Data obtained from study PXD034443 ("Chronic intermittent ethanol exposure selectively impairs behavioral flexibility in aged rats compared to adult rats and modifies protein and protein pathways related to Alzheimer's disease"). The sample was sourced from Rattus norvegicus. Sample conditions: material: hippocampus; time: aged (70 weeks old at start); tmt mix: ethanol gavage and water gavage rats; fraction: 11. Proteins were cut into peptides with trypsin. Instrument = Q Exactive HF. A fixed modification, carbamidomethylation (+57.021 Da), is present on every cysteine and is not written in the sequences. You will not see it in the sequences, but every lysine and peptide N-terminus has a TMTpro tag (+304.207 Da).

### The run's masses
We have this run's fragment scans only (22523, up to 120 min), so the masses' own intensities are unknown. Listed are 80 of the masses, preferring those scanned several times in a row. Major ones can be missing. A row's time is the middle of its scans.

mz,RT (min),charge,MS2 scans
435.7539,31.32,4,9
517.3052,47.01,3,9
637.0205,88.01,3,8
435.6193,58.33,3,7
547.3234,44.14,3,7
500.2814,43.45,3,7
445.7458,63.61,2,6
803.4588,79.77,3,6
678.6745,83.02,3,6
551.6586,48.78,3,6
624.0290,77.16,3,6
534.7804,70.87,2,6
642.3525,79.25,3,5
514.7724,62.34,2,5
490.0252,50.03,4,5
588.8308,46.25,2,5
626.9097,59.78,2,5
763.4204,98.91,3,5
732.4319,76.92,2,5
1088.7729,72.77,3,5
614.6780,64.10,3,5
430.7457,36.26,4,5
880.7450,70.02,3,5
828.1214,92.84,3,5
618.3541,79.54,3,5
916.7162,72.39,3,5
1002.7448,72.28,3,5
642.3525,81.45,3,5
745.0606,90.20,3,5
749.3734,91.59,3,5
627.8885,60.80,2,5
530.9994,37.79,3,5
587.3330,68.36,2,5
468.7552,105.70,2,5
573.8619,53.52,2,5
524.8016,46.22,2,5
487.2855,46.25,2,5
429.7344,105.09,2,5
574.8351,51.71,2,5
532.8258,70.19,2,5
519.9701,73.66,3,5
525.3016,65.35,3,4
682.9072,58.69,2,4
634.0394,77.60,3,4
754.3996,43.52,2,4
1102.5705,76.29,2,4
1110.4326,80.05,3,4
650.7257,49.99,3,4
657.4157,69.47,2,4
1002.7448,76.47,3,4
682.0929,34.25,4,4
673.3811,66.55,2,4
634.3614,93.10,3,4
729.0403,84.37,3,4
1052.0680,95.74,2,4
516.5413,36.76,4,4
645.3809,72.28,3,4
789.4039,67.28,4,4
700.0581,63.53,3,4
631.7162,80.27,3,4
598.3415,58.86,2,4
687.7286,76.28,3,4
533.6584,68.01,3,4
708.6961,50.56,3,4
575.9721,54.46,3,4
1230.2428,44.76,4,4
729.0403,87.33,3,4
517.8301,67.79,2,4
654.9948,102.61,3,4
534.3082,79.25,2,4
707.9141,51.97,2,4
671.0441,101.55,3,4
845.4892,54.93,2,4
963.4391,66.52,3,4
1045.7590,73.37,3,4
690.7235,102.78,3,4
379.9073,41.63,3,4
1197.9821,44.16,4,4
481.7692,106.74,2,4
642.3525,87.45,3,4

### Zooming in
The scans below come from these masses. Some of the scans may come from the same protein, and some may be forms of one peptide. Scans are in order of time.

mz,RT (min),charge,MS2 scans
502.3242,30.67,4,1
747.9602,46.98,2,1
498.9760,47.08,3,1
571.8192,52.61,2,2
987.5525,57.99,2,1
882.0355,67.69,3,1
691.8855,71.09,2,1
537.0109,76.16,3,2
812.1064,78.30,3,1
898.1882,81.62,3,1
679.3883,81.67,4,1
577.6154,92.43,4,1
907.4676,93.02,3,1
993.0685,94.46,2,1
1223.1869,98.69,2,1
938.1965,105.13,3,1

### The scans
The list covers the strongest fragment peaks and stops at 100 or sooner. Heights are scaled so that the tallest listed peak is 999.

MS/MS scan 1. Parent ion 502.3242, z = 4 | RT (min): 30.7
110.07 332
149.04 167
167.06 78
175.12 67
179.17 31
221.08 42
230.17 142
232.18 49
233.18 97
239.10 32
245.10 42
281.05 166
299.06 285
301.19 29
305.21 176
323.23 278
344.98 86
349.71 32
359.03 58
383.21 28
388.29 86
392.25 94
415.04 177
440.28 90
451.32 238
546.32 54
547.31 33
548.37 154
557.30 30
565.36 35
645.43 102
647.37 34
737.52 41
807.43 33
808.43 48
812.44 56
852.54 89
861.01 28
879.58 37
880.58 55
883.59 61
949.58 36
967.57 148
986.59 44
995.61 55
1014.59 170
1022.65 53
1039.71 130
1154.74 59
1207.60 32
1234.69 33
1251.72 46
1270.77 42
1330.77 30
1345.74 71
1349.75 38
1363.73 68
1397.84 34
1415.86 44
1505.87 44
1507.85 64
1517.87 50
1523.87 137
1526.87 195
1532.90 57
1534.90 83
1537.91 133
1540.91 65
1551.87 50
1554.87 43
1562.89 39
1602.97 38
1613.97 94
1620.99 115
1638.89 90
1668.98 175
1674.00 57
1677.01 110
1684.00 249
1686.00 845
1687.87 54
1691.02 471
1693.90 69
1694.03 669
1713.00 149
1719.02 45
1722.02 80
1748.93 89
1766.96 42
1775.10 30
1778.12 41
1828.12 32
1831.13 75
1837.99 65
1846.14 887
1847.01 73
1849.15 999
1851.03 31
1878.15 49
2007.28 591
Peak annotations: tag ion (305.21) | y1 (451.32) | b1 (737.52) | b2 (852.54) | b3 (967.57) | y4 (1039.71) | y5 (1154.74)
Ranked matches:
1) KDDKVGK	0.50
Source protein: Par-3 family cell polarity regulator beta (Pard3b, A0ABK0M2X6), if the peptide is right

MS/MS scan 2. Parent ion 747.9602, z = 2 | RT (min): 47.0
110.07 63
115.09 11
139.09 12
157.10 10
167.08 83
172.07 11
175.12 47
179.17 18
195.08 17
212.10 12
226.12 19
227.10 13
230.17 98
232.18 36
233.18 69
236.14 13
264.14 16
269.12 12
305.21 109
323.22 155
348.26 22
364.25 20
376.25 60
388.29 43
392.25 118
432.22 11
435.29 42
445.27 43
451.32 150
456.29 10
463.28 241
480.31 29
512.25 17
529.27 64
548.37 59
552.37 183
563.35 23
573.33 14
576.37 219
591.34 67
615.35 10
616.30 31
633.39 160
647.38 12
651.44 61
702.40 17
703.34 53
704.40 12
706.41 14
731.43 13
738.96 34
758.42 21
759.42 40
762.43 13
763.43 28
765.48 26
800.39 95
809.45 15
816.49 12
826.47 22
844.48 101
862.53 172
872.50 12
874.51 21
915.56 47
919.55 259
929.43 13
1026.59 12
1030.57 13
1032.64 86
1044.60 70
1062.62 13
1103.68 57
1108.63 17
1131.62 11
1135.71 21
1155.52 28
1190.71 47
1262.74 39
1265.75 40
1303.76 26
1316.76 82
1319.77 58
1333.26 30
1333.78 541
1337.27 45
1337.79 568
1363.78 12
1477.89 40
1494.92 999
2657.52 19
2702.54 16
Peak annotations: int. GPN (269.12) | tag ion (305.21) | a1 (364.25) | b1 (392.25) | a2 (435.29) | b2-H2O (445.27) | y1 (451.32) | b2 (463.28) | a3 (548.37) | y2 (552.37) | b3 (576.37) | b4 (633.39) | y3 (651.44) | parent-H2O++ (738.96) | y4 (765.48) | a6 (816.49) | b6-H2O (826.47) | b6 (844.48) | y5 (862.53) | y6 (919.55) | b8-H2O (1026.59) | y7 (1032.64) | b8 (1044.60) | y8 (1103.68) | parent (1494.92)
Ranked matches:
1) SALGPNVTK	0.99
Source protein: Zinc finger CCCH domain-containing protein 15 (Zc3h15, Q6U6G5)

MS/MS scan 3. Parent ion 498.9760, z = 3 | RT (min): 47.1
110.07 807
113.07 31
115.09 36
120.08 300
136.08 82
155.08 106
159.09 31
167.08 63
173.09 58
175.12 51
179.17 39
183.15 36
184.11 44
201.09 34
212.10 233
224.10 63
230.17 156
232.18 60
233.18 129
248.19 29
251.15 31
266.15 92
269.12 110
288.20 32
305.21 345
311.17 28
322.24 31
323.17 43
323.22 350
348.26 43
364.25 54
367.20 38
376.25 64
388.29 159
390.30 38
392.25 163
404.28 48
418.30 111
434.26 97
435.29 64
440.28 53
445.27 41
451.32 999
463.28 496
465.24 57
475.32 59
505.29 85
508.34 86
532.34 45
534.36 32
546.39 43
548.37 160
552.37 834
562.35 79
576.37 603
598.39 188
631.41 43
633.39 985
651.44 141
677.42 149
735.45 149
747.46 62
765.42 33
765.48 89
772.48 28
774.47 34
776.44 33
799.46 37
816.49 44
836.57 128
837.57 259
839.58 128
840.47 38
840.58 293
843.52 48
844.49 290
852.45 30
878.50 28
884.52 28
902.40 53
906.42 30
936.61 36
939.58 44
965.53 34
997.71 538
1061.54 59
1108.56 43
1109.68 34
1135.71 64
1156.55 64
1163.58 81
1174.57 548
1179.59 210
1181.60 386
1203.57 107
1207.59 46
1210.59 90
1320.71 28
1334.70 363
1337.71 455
The same neutral mass as scan 2, at another charge and at about the same time. Recurring here: scan 2's b2, b3, b4, b6, y1, y2, y3 and y4.
Peak annotations: int. GPN (269.12) | tag ion (305.21) | int. PNV (311.17) | a1 (364.25) | b1 (392.25) | a2 (435.29) | b2-H2O (445.27) | y1 (451.32) | b2 (463.28) | y2-H2O (534.36) | a3 (548.37) | y2 (552.37) | b3 (576.37) | b4 (633.39) | y3 (651.44) | y4 (765.48) | a6 (816.49) | b6 (844.49)
Ranked matches:
1) SALGPNVTK	0.99
Source protein: Zinc finger CCCH domain-containing protein 15 (Zc3h15, Q6U6G5)

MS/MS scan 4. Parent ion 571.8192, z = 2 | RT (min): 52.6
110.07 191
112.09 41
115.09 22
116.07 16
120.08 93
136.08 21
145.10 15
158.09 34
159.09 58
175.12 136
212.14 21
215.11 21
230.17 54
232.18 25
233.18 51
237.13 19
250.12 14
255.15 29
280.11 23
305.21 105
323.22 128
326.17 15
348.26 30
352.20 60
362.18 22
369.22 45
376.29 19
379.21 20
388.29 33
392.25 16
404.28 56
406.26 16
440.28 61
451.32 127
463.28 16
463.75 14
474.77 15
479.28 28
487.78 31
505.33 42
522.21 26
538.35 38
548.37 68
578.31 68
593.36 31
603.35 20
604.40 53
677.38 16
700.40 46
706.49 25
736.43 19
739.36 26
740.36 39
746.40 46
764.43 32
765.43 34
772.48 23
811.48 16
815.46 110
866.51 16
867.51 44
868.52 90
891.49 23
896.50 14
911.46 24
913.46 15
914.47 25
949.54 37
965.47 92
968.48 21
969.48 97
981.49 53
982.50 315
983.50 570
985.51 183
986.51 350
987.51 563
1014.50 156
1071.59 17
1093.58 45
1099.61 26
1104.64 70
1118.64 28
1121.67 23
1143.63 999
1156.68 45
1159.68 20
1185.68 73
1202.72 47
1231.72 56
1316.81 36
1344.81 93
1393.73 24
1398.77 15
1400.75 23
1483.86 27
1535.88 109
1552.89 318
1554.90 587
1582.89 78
Peak annotations: immonium R-NH3 (112.09) | immonium F (120.08) | y1-NH3 (158.09) | y1 (175.12) | y2-NH3 (215.11) | tag ion (305.21) | y3-NH3 (362.18) | a1 (376.29) | y3 (379.21) | b1 (404.28) | b2 (505.33) | y4-NH3 (522.21) | b3 (604.40) | a4 (736.43) | y6 (739.36) | b4 (764.43)
Ranked matches:
1) VTVCFGR	0.90
Source protein: Par-3 family cell polarity regulator beta (Pard3b, A0ABK0M2X6)

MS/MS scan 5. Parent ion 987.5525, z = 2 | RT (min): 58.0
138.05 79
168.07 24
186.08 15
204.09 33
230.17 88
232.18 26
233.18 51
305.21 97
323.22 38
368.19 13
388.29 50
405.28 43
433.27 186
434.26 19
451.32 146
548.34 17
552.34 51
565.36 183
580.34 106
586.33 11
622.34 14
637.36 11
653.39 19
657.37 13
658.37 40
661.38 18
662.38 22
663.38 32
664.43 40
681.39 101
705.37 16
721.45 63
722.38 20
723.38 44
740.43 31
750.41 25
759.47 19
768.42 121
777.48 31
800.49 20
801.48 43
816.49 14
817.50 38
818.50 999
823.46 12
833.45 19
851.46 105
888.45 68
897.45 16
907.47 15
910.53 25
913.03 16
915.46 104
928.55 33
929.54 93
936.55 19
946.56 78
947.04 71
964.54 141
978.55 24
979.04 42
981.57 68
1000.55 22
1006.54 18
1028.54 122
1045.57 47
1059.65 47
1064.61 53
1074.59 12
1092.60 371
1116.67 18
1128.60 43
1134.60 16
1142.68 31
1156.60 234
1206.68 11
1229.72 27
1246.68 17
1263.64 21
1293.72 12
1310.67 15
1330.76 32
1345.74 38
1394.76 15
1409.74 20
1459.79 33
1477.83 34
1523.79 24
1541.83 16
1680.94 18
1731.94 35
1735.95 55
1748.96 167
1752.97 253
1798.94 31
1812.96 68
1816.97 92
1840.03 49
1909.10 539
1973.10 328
Peak annotations: tag ion (305.21) | int. PGVN (368.19) | a1 (405.28) | b1 (433.27) | y1 (451.32) | y2-NH3 (548.34) | a2 (552.34) | y2 (565.36) | b2 (580.34) | a3 (653.39) | b3-H2O (663.38) | y3 (664.43) | b3 (681.39) | y4 (721.45) | a4 (740.43) | b4-H2O (750.41) | b4 (768.42) | y5-NH3 (801.48) | y5 (818.50) | b5-CH4SO (851.46) | b5-H2O (897.45) | b5 (915.46) | y6-NH3 (929.54) | y6 (946.56) | b6-CH4SO (964.54) | parent-H2O++ (978.55) | parent-NH3++ (979.04) | a6 (1000.55) | b6 (1028.54) | y7 (1059.65) | b7-CH4SO (1092.60) | a7 (1128.60) | y8-CH4SO (1142.68) | b7 (1156.60) | y8 (1206.68) | y9-CH4SO (1229.72) | b9-CH4SO (1246.68) | y9 (1293.72) | b9 (1310.67) | y10-CH4SO (1330.76) | b10-CH4SO (1345.74) | y10 (1394.76) | b10 (1409.74) | b11-CH4SO (1459.79) | y11-CH4SO (1477.83) | b11 (1523.79) | y11 (1541.83)
Ranked matches:
1) QFTSM(ox)LQPGVNK	0.99
Source protein: Potassium/sodium hyperpolarization-activated cyclic nucleotide-gated channel 1 (Hcn1, Q9JKB0)

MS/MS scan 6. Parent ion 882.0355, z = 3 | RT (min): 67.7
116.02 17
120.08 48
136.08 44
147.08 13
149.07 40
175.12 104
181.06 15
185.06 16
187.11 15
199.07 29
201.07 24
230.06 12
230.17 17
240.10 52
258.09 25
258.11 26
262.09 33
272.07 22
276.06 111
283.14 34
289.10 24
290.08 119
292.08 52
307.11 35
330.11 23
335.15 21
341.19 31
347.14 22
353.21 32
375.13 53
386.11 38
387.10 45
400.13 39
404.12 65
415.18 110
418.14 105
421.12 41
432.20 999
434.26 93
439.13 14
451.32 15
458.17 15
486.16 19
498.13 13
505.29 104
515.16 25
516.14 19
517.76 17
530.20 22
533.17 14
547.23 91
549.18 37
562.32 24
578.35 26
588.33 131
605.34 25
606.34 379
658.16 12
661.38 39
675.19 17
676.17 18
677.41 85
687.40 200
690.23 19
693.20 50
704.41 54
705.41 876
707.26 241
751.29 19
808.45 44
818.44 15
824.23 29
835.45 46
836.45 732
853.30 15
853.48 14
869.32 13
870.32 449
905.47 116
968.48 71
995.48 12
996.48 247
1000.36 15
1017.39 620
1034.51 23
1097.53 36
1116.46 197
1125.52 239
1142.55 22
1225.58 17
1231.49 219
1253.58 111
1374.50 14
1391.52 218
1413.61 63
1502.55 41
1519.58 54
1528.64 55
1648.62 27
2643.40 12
Peak annotations: immonium F (120.08) | immonium Y (136.08) | y1 (175.12) | int. EQ-H2O (240.10) | int. PC (258.09) | int. EQ (258.11) | int. CE-CO (262.09) | int. CE-H2O (272.07) | int. CD (276.06) | int. QC (289.10) | int. CE (290.08) | int. MC (292.08) | y2 (335.15) | int. CDV (375.13) | int. CEQ-H2O (400.13) | int. QCD (404.12) | y3-NH3 (415.18) | int. CEQ (418.14) | int. MCE (421.12) | y3 (432.20) | b1 (434.26) | int. YCD (439.13) | b2 (505.29) | y4-NH3 (530.20) | int. EQCD (533.17) | y4 (547.23) | int. MCEQ (549.18) | a3 (578.35) | b3-H2O (588.33) | b3 (606.34) | a4 (677.41) | b4-H2O (687.40) | y5-NH3 (690.23) | b4 (705.41) | y5 (707.26) | y11-H2O++ (751.29) | a5 (808.45) | b5-H2O (818.44) | b5 (836.45) | y6-NH3 (853.30) | y6 (870.32) | a6 (968.48) | b6 (996.48) | y7-NH3 (1000.36) | y7 (1017.39) | a7 (1097.53) | y8 (1116.46) | b7 (1125.52) | a8 (1225.58) | y9 (1231.49) | b8 (1253.58) | y10-NH3 (1374.50) | y10 (1391.52) | b9 (1413.61) | y11-NH3 (1502.55) | y11 (1519.58) | b10 (1528.64) | y12 (1648.62)
Ranked matches:
1) EATVMCEQCDVFYCDPCR	0.99
Source protein: Tripartite motif-containing 9 (Trim9, A0A8I6A649)

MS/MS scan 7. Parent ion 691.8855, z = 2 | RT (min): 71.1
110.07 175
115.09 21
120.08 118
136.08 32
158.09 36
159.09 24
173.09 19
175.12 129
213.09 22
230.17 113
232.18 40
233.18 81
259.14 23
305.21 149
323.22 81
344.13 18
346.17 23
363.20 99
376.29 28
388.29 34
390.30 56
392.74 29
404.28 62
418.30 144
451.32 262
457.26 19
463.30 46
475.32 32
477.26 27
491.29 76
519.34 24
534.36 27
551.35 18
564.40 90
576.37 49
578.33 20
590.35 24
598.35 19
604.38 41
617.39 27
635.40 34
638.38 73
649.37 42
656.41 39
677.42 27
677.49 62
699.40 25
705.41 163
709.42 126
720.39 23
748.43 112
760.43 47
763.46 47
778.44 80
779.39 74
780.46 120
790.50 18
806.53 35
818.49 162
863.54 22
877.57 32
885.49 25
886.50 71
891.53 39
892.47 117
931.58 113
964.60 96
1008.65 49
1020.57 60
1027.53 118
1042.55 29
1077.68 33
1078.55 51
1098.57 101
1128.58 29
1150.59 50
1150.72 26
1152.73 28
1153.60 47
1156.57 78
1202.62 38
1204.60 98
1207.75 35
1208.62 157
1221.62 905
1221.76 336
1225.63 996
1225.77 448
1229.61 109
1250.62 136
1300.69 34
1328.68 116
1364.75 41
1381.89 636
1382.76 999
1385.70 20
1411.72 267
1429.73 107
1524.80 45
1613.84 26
Peak annotations: y1-NH3 (158.09) | immonium W (159.09) | y1 (175.12) | y2-NH3 (259.14) | tag ion (305.21) | y3-NH3 (346.17) | y3 (363.20) | a1 (463.30) | b1 (491.29) | b2 (604.38) | b4-H2O (760.43) | b4 (778.44) | y7 (779.39) | a5 (863.54) | b5 (891.53) | y8 (892.47) | b6 (1020.57) | parent (1382.76)
Ranked matches:
1) WLSSLESTR	0.90
Source protein: Myotubularin related protein 10 (Mtmr10, G3V810)

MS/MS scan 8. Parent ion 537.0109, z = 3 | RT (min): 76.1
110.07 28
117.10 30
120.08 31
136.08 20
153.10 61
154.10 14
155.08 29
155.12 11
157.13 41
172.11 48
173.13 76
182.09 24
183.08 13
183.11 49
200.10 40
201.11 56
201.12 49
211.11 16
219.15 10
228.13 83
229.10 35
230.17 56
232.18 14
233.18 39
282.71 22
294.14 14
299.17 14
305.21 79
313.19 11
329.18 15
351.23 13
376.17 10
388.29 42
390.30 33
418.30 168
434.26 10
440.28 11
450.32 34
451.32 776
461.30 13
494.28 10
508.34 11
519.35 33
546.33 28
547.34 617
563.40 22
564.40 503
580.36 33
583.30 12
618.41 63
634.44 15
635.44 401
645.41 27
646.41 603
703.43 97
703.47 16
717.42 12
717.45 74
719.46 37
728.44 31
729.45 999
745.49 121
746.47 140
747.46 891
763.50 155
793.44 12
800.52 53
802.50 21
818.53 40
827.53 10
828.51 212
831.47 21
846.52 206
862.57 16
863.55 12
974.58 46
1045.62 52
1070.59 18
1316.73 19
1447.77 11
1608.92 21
Peak annotations: int. QA-CO (172.11) | int. VT-CO (173.13) | int. VT-H2O (183.11) | int. QA (200.10) | int. VT (201.12) | int. VQ (228.13) | y2++ (282.71) | int. VQA (299.17) | tag ion (305.21) | int. QAL (313.19) | int. TVQ (329.18) | a1 (390.30) | b1 (418.30) | y1 (451.32) | a2 (519.35) | b2 (547.34) | y2 (564.40) | a3 (618.41) | y3 (635.44) | b3 (646.41) | a4 (719.46) | b4-H2O (729.45) | y4-H2O (745.49) | y4-NH3 (746.47) | b4 (747.46) | y4 (763.50) | a5 (818.53) | b5-H2O (828.51) | b5 (846.52) | y5 (862.57) | b6 (974.58) | b7 (1045.62)
Ranked matches:
1) LEVTVQALK	0.99
Source protein: Myosin heavy chain 14 (Myh14, A0A8I6A9A3)

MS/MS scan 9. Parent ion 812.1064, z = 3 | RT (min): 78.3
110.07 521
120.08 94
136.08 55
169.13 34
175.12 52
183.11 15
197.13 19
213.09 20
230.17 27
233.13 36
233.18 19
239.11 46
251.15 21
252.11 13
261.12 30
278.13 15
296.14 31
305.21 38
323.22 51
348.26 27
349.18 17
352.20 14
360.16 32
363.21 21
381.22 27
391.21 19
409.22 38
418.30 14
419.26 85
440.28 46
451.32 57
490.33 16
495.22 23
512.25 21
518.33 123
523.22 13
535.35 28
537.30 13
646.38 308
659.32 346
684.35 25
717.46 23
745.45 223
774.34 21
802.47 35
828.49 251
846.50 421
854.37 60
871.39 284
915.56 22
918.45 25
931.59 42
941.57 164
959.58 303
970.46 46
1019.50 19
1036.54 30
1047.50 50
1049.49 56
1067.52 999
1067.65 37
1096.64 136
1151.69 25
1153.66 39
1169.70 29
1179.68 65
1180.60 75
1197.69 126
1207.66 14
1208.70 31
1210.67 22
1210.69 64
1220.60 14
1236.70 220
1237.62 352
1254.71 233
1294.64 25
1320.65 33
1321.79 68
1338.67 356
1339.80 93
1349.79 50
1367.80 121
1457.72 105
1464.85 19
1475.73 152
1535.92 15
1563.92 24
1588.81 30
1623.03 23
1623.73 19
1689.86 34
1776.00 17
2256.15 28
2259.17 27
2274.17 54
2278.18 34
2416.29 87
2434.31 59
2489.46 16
Peak annotations: immonium H (110.07) | immonium F (120.08) | immonium Y (136.08) | int. PV-CO (169.13) | y1 (175.12) | int. PV (197.13) | int. PD (213.09) | int. HT (239.11) | int. LH (251.15) | int. HTG-H2O (278.13) | int. HTG (296.14) | tag ion (305.21) | y3 (349.18) | int. TLH (352.20) | int. PDF (360.16) | int. LHTG (409.22) | b1 (419.26) | a2 (490.33) | y4-NH3 (495.22) | y4 (512.25) | b2 (518.33) | int. PDFY (523.22) | b3 (646.38) | y5 (659.32) | a4 (717.46) | b4 (745.45) | y6 (774.34) | b5-H2O (828.49) | b5 (846.50) | y7-NH3 (854.37) | y7 (871.39) | a6 (931.59) | b6-H2O (941.57) | b6 (959.58) | y8 (970.46) | y9 (1067.52) | b7 (1096.64) | a8 (1169.70) | b8-H2O (1179.68) | y10 (1180.60) | b8 (1197.69) | y11-NH3 (1220.60) | b9-H2O (1236.70) | y11 (1237.62) | b9 (1254.71) | y12-H2O (1320.65) | y12 (1338.67) | a10 (1339.80) | b10-H2O (1349.79) | b10 (1367.80) | y13-H2O (1457.72) | b11 (1464.85) | y13 (1475.73) | a12 (1535.92) | b12 (1563.92) | y14 (1588.81) | y15 (1689.86) | b14 (1776.00) | parent (2434.31)
Ranked matches:
1) NVQVTLHTGLPVPDFYSSR	0.99
Source protein: Tripartite motif-containing 9 (Trim9, A0A8I6A649)

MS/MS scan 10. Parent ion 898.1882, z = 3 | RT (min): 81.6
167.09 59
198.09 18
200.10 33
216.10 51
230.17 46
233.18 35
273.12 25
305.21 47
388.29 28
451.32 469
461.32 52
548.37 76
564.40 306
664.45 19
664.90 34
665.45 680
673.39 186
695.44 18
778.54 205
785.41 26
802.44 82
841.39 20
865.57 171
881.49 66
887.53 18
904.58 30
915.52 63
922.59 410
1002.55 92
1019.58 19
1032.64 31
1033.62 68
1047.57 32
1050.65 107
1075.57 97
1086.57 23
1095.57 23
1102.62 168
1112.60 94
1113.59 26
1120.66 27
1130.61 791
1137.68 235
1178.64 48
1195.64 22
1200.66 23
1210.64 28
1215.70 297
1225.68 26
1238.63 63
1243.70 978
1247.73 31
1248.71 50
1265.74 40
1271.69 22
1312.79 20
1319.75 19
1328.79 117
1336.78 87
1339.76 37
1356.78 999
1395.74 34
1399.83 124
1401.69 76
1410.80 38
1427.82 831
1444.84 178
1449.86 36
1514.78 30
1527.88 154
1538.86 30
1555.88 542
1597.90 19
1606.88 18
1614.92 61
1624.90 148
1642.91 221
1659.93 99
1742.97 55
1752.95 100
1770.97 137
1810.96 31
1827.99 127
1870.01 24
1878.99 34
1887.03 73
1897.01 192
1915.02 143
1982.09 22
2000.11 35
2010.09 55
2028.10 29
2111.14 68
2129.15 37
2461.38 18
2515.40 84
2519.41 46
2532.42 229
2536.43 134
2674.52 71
Peak annotations: int. SQ-H2O (198.09) | int. AQ (200.10) | int. SQ (216.10) | int. SQG (273.12) | tag ion (305.21) | y1 (451.32) | b1 (461.32) | y2 (564.40) | y3 (665.45) | b3 (673.39) | y4 (778.54) | b4-NH3 (785.41) | b4 (802.44) | y5 (865.57) | a5 (887.53) | y6-H2O (904.58) | b5 (915.52) | y6 (922.59) | b6 (1002.55) | y7-H2O (1032.64) | y7-NH3 (1033.62) | y7 (1050.65) | a7 (1102.62) | b7-H2O (1112.60) | b7-NH3 (1113.59) | y8-NH3 (1120.66) | b7 (1130.61) | y8 (1137.68) | a8 (1215.70) | b8-H2O (1225.68) | b8 (1243.70) | y9-H2O (1247.73) | y9-NH3 (1248.71) | y9 (1265.74) | y10-NH3 (1319.75) | a9 (1328.79) | y10 (1336.78) | b9-NH3 (1339.76) | b9 (1356.78) | a10 (1399.83) | b10-NH3 (1410.80) | b10 (1427.82) | y11 (1449.86) | a11 (1527.88) | b11-NH3 (1538.86) | b11 (1555.88) | a12 (1614.92) | b12-H2O (1624.90) | b12 (1642.91) | a13 (1742.97) | b13-H2O (1752.95) | b13 (1770.97) | b14-NH3 (1810.96) | b14 (1827.99) | a15 (1887.03) | b15-H2O (1897.01) | b15 (1915.02) | a16 (2000.11) | b16-H2O (2010.09) | b16 (2028.10) | b17-H2O (2111.14) | b17 (2129.15)
Ranked matches:
1) RPDEISQILAQSQGSITLK	0.99
Source protein: MAGUK p55 subfamily member 3 (Mpp3, O88954)

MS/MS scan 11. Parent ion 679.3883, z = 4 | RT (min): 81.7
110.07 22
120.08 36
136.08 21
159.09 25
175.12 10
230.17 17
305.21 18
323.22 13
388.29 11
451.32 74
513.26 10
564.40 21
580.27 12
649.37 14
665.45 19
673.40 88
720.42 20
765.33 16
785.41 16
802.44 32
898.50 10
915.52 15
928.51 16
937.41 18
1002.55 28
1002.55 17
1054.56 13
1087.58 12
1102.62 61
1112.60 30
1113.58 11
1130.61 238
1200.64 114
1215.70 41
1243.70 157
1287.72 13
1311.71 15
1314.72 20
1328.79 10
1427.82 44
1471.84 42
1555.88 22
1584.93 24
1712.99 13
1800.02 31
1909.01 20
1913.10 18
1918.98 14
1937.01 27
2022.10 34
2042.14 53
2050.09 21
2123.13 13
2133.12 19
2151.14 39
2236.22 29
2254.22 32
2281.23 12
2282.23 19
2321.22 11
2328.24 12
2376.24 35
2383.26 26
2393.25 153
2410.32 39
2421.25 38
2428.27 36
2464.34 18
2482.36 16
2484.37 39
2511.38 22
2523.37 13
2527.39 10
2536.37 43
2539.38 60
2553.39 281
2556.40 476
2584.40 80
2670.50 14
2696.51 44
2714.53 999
Peak annotations: none made
Ranked matches: unassigned

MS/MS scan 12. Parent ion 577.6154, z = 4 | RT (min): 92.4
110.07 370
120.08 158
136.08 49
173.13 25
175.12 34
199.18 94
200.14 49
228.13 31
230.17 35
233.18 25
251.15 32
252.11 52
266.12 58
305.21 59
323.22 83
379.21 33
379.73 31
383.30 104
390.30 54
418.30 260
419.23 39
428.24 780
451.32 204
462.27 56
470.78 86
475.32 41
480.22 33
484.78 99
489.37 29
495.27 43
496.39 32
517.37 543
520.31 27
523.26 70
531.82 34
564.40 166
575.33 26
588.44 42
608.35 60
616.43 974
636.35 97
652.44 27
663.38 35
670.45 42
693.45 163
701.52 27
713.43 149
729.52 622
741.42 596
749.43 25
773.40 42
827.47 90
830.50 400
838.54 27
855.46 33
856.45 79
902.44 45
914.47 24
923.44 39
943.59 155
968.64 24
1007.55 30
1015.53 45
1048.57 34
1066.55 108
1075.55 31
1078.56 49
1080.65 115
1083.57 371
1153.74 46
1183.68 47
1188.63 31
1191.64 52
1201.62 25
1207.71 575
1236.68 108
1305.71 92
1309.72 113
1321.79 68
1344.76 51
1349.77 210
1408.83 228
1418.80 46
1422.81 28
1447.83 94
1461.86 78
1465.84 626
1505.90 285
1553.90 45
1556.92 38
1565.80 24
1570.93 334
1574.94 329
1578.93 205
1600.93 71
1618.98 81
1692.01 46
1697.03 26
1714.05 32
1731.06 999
Peak annotations: immonium H (110.07) | int. GAH (266.12) | tag ion (305.21) | int. LGAH (379.21) | a1 (390.30) | b1 (418.30) | y1 (451.32) | a2 (489.37) | b2 (517.37) | y2 (564.40) | a3 (588.44) | b3 (616.43) | y3 (693.45) | a4 (701.52) | b4 (729.52) | y4 (830.50) | y5 (943.59) | b7-H2O (968.64) | y6 (1080.65) | y9 (1321.79) | y10 (1408.83) | y11-H2O (1447.83) | y11 (1465.84) | y12 (1578.93) | y13 (1692.01)
Ranked matches:
1) LVVLIGSLGAHLHELK	0.99
Source protein: MAGUK p55 subfamily member 3 (Mpp3, O88954)

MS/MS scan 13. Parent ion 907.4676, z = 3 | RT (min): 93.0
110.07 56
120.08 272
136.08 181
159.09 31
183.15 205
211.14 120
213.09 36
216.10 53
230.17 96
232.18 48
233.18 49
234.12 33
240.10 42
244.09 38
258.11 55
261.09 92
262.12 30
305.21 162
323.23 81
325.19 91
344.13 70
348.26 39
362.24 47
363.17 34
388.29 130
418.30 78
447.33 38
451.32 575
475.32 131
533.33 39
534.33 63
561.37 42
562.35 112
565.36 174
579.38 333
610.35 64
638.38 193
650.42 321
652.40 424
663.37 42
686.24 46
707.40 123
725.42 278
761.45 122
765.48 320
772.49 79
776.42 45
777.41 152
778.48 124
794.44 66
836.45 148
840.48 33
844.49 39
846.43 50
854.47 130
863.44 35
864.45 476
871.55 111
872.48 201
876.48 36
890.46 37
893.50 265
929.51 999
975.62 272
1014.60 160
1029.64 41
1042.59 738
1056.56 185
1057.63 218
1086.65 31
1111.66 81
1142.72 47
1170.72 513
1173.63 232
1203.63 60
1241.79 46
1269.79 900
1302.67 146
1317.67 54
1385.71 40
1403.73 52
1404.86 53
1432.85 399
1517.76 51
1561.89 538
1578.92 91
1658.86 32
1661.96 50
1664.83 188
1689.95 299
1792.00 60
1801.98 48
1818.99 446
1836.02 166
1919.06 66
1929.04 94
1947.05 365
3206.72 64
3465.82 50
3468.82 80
Peak annotations: immonium F (120.08) | immonium Y (136.08) | tag ion (305.21) | b1 (362.24) | int. TNF (363.17) | a2 (447.33) | y1 (451.32) | b2 (475.32) | y2-H2O (561.37) | y2-NH3 (562.35) | y2 (579.38) | b3 (638.38) | y3 (650.42) | b4-H2O (707.40) | b4 (725.42) | y4-NH3 (761.45) | y4 (778.48) | a5 (844.49) | b5-H2O (854.47) | b5 (872.48) | y5-NH3 (876.48) | y5 (893.50) | b6 (929.51) | a7 (1014.60) | b7 (1042.59) | y6 (1056.56) | b8 (1173.63) | y7 (1203.63) | b9 (1302.67) | y8 (1317.67) | b10-H2O (1385.71) | b10 (1403.73) | b11 (1517.76) | b12 (1664.83)
Ranked matches:
1) GIYSFGLMETNFYDQAQK	0.99
Source protein: Tetratricopeptide repeat protein 38 (Ttc38, D4ACL2)

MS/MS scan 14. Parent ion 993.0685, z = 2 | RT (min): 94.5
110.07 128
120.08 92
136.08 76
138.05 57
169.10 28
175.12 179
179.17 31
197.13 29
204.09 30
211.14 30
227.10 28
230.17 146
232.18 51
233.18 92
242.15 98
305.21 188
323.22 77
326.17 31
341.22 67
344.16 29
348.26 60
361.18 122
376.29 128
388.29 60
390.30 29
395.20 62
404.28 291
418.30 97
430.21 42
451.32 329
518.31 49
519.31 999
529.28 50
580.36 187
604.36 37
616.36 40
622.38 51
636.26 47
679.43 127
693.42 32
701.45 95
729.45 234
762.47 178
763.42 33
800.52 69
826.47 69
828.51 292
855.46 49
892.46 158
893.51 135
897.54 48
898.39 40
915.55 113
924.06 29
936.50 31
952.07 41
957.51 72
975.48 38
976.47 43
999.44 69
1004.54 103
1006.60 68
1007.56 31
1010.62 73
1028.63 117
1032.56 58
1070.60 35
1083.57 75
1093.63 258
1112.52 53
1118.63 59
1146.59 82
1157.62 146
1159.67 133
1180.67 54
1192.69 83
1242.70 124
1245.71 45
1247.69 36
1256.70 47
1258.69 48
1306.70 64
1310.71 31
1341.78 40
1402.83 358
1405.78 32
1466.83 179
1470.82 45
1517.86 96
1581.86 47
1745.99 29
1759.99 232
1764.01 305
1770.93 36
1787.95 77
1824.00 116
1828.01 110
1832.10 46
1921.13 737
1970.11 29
Peak annotations: tag ion (305.21) | int. DPL (326.17) | a1 (376.29) | b1 (404.28) | y1 (451.32) | b2 (519.31) | y2 (580.36) | b3 (616.36) | y3 (679.43) | a4 (701.45) | b4 (729.45) | y4-CH4SO (762.47) | a5 (800.52) | y4 (826.47) | b5 (828.51) | y5-CH4SO (893.51) | b6-H2O (897.54) | b6 (915.55) | y5 (957.51) | b7-H2O (1010.62) | b7 (1028.63) | y6 (1070.60) | y7-CH4SO (1093.63) | y7 (1157.62) | b8 (1159.67) | y8-CH4SO (1192.69) | b9-CH4SO (1242.70) | y8 (1256.70) | b9 (1306.70) | b10-CH4SO (1341.78) | y10-CH4SO (1402.83) | b10 (1405.78) | y10 (1466.83) | b11-CH4SO (1470.82) | y11-CH4SO (1517.86) | y11 (1581.86)
Ranked matches:
1) VDPLVSLMM(ox)VEK	0.99
Source protein: 26S proteasome regulatory subunit 8 (Psmc5, P62198)
Likely also present: LSEEEILENQDLFLTSEATDYGR, charge 3, m/z 992.83; its peaks: y1 (175.12) | y3 (395.20) | b4 (763.42) | b5 (892.46) | y8 (898.39) | y9 (999.44) | y10 (1112.52) | b7 (1118.63)

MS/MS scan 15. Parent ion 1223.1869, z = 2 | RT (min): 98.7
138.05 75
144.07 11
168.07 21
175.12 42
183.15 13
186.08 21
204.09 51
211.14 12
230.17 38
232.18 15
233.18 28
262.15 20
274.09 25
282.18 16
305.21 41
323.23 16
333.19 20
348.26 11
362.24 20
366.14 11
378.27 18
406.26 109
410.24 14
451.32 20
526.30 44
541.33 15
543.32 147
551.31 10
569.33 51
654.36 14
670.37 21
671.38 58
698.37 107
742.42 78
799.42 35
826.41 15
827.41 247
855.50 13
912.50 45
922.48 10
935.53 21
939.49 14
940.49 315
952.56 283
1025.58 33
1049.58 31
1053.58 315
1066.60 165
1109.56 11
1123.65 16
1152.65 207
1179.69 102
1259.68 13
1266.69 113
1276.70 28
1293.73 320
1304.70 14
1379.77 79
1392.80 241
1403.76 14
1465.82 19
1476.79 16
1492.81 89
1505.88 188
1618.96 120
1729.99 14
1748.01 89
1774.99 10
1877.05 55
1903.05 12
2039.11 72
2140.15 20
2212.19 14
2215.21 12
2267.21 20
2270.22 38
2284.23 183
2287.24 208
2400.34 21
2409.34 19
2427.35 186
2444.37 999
Peak annotations: y1 (175.12) | int. PI-CO (183.15) | int. PI (211.14) | y2 (262.15) | int. PIA (282.18) | tag ion (305.21) | y3 (333.19) | a1 (378.27) | b1 (406.26) | int. PIAQ (410.24) | y5-NH3 (526.30) | a2 (541.33) | y5 (543.32) | b2-H2O (551.31) | b2 (569.33) | y6-NH3 (654.36) | a3 (670.37) | y6 (671.38) | b3 (698.37) | y7 (742.42) | a4 (799.42) | b4 (827.41) | y8 (855.50) | a5 (912.50) | b5-H2O (922.48) | y9-NH3 (935.53) | b5 (940.49) | y9 (952.56) | a6 (1025.58) | y10-NH3 (1049.58) | b6 (1053.58) | y10 (1066.60) | b7 (1152.65) | y11 (1179.69) | b8 (1266.69) | y12-NH3 (1276.70) | y12 (1293.73) | b9 (1379.77) | y13 (1392.80) | b10-NH3 (1476.79) | y14 (1505.88) | y15 (1618.96) | y16-H2O (1729.99) | y16 (1748.01) | b13 (1774.99) | y17 (1877.05) | b14 (1903.05)
Ranked matches:
1) TYEELLVNLNPIAQPLASR	0.99
Source protein: H/ACA ribonucleoprotein complex subunit 2 (Nhp2, A6HE60)

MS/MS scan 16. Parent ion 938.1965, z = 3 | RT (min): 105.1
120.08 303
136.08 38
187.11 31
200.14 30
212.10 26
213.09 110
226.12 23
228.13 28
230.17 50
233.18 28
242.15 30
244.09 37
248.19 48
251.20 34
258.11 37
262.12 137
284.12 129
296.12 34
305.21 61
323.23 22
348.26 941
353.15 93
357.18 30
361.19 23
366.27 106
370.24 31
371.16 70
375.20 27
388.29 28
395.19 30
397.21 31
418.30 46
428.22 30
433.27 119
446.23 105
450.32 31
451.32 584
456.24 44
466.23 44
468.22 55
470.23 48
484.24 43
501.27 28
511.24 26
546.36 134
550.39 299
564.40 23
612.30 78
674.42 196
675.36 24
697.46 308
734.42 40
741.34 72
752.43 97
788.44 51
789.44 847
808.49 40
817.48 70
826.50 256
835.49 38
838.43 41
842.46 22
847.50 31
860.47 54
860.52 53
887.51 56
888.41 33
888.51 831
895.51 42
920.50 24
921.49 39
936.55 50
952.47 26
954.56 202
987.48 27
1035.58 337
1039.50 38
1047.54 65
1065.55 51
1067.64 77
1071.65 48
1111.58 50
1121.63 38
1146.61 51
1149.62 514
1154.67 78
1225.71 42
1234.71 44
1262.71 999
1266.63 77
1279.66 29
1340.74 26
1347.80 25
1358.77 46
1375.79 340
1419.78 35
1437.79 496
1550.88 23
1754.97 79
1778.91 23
Peak annotations: immonium F (120.08) | int. NL-CO (200.14) | int. PD (213.09) | int. NL (228.13) | int. LQ (242.15) | int. QD (244.09) | int. QE (258.11) | int. FN (262.12) | int. PDA (284.12) | tag ion (305.21) | int. LQD (357.18) | int. VFN (361.19) | int. PDAS (371.16) | int. FNL (375.20) | int. LPDA (397.21) | b1 (433.27) | y1 (451.32) | int. LQDV (456.24) | int. PDASL (484.24) | b2 (546.36) | y2 (550.39) | int. PDASLQ (612.30) | b3 (674.42) | y3 (697.46) | b4 (789.44) | y4-H2O (808.49) | y4 (826.50) | a5 (860.52) | b5 (888.51) | y5-H2O (936.55) | y5 (954.56) | b6 (1035.58) | y6 (1067.64) | a7 (1121.63) | b7 (1149.62) | y7 (1154.67) | y8 (1225.71) | a8 (1234.71) | b8 (1262.71) | y9 (1340.74) | a9 (1347.80) | b9-NH3 (1358.77) | b9 (1375.79) | y10-H2O (1419.78) | y10 (1437.79) | y11 (1550.88)
Ranked matches:
1) QLQDVFNLLPDASLQEFVK	0.99
Source protein: Proteasome 26S subunit, non-ATPase 7 (Psmd7, D4AEH3)

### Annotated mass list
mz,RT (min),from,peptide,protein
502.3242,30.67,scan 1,KDDKVGK (only a guess),"Pard3b, if the peptide is right"
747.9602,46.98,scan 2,SALGPNVTK,Zc3h15
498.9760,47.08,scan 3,SALGPNVTK,Zc3h15
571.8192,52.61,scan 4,VTVCFGR,Pard3b
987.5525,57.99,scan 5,QFTSM(ox)LQPGVNK,Hcn1
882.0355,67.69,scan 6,EATVMCEQCDVFYCDPCR,Trim9
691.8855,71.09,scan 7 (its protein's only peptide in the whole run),WLSSLESTR,Mtmr10 (rests on one peptide)
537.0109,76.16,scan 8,LEVTVQALK,Myh14
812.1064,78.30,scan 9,NVQVTLHTGLPVPDFYSSR,Trim9
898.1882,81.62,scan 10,RPDEISQILAQSQGSITLK,Mpp3
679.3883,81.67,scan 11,not assigned,-
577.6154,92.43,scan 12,LVVLIGSLGAHLHELK,Mpp3
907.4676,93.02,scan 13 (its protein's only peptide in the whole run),GIYSFGLMETNFYDQAQK,Ttc38 (rests on one peptide)
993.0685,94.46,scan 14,VDPLVSLMM(ox)VEK,Psmc5
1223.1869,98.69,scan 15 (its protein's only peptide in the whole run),TYEELLVNLNPIAQPLASR,Nhp2 (rests on one peptide)
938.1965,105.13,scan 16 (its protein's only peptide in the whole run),QLQDVFNLLPDASLQEFVK,Psmd7 (rests on one peptide)

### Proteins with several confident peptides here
- Scans 6 and 9: 2 peptides of Tripartite motif-containing 9 (Trim9, A0A8I6A649). These scans cover residues 177-194 and 692-710 of its 714 residues.
- Scans 10 and 12: 2 peptides of MAGUK p55 subfamily member 3 (Mpp3, O88954). These scans cover residues 195-213 and 387-402 of its 585 residues.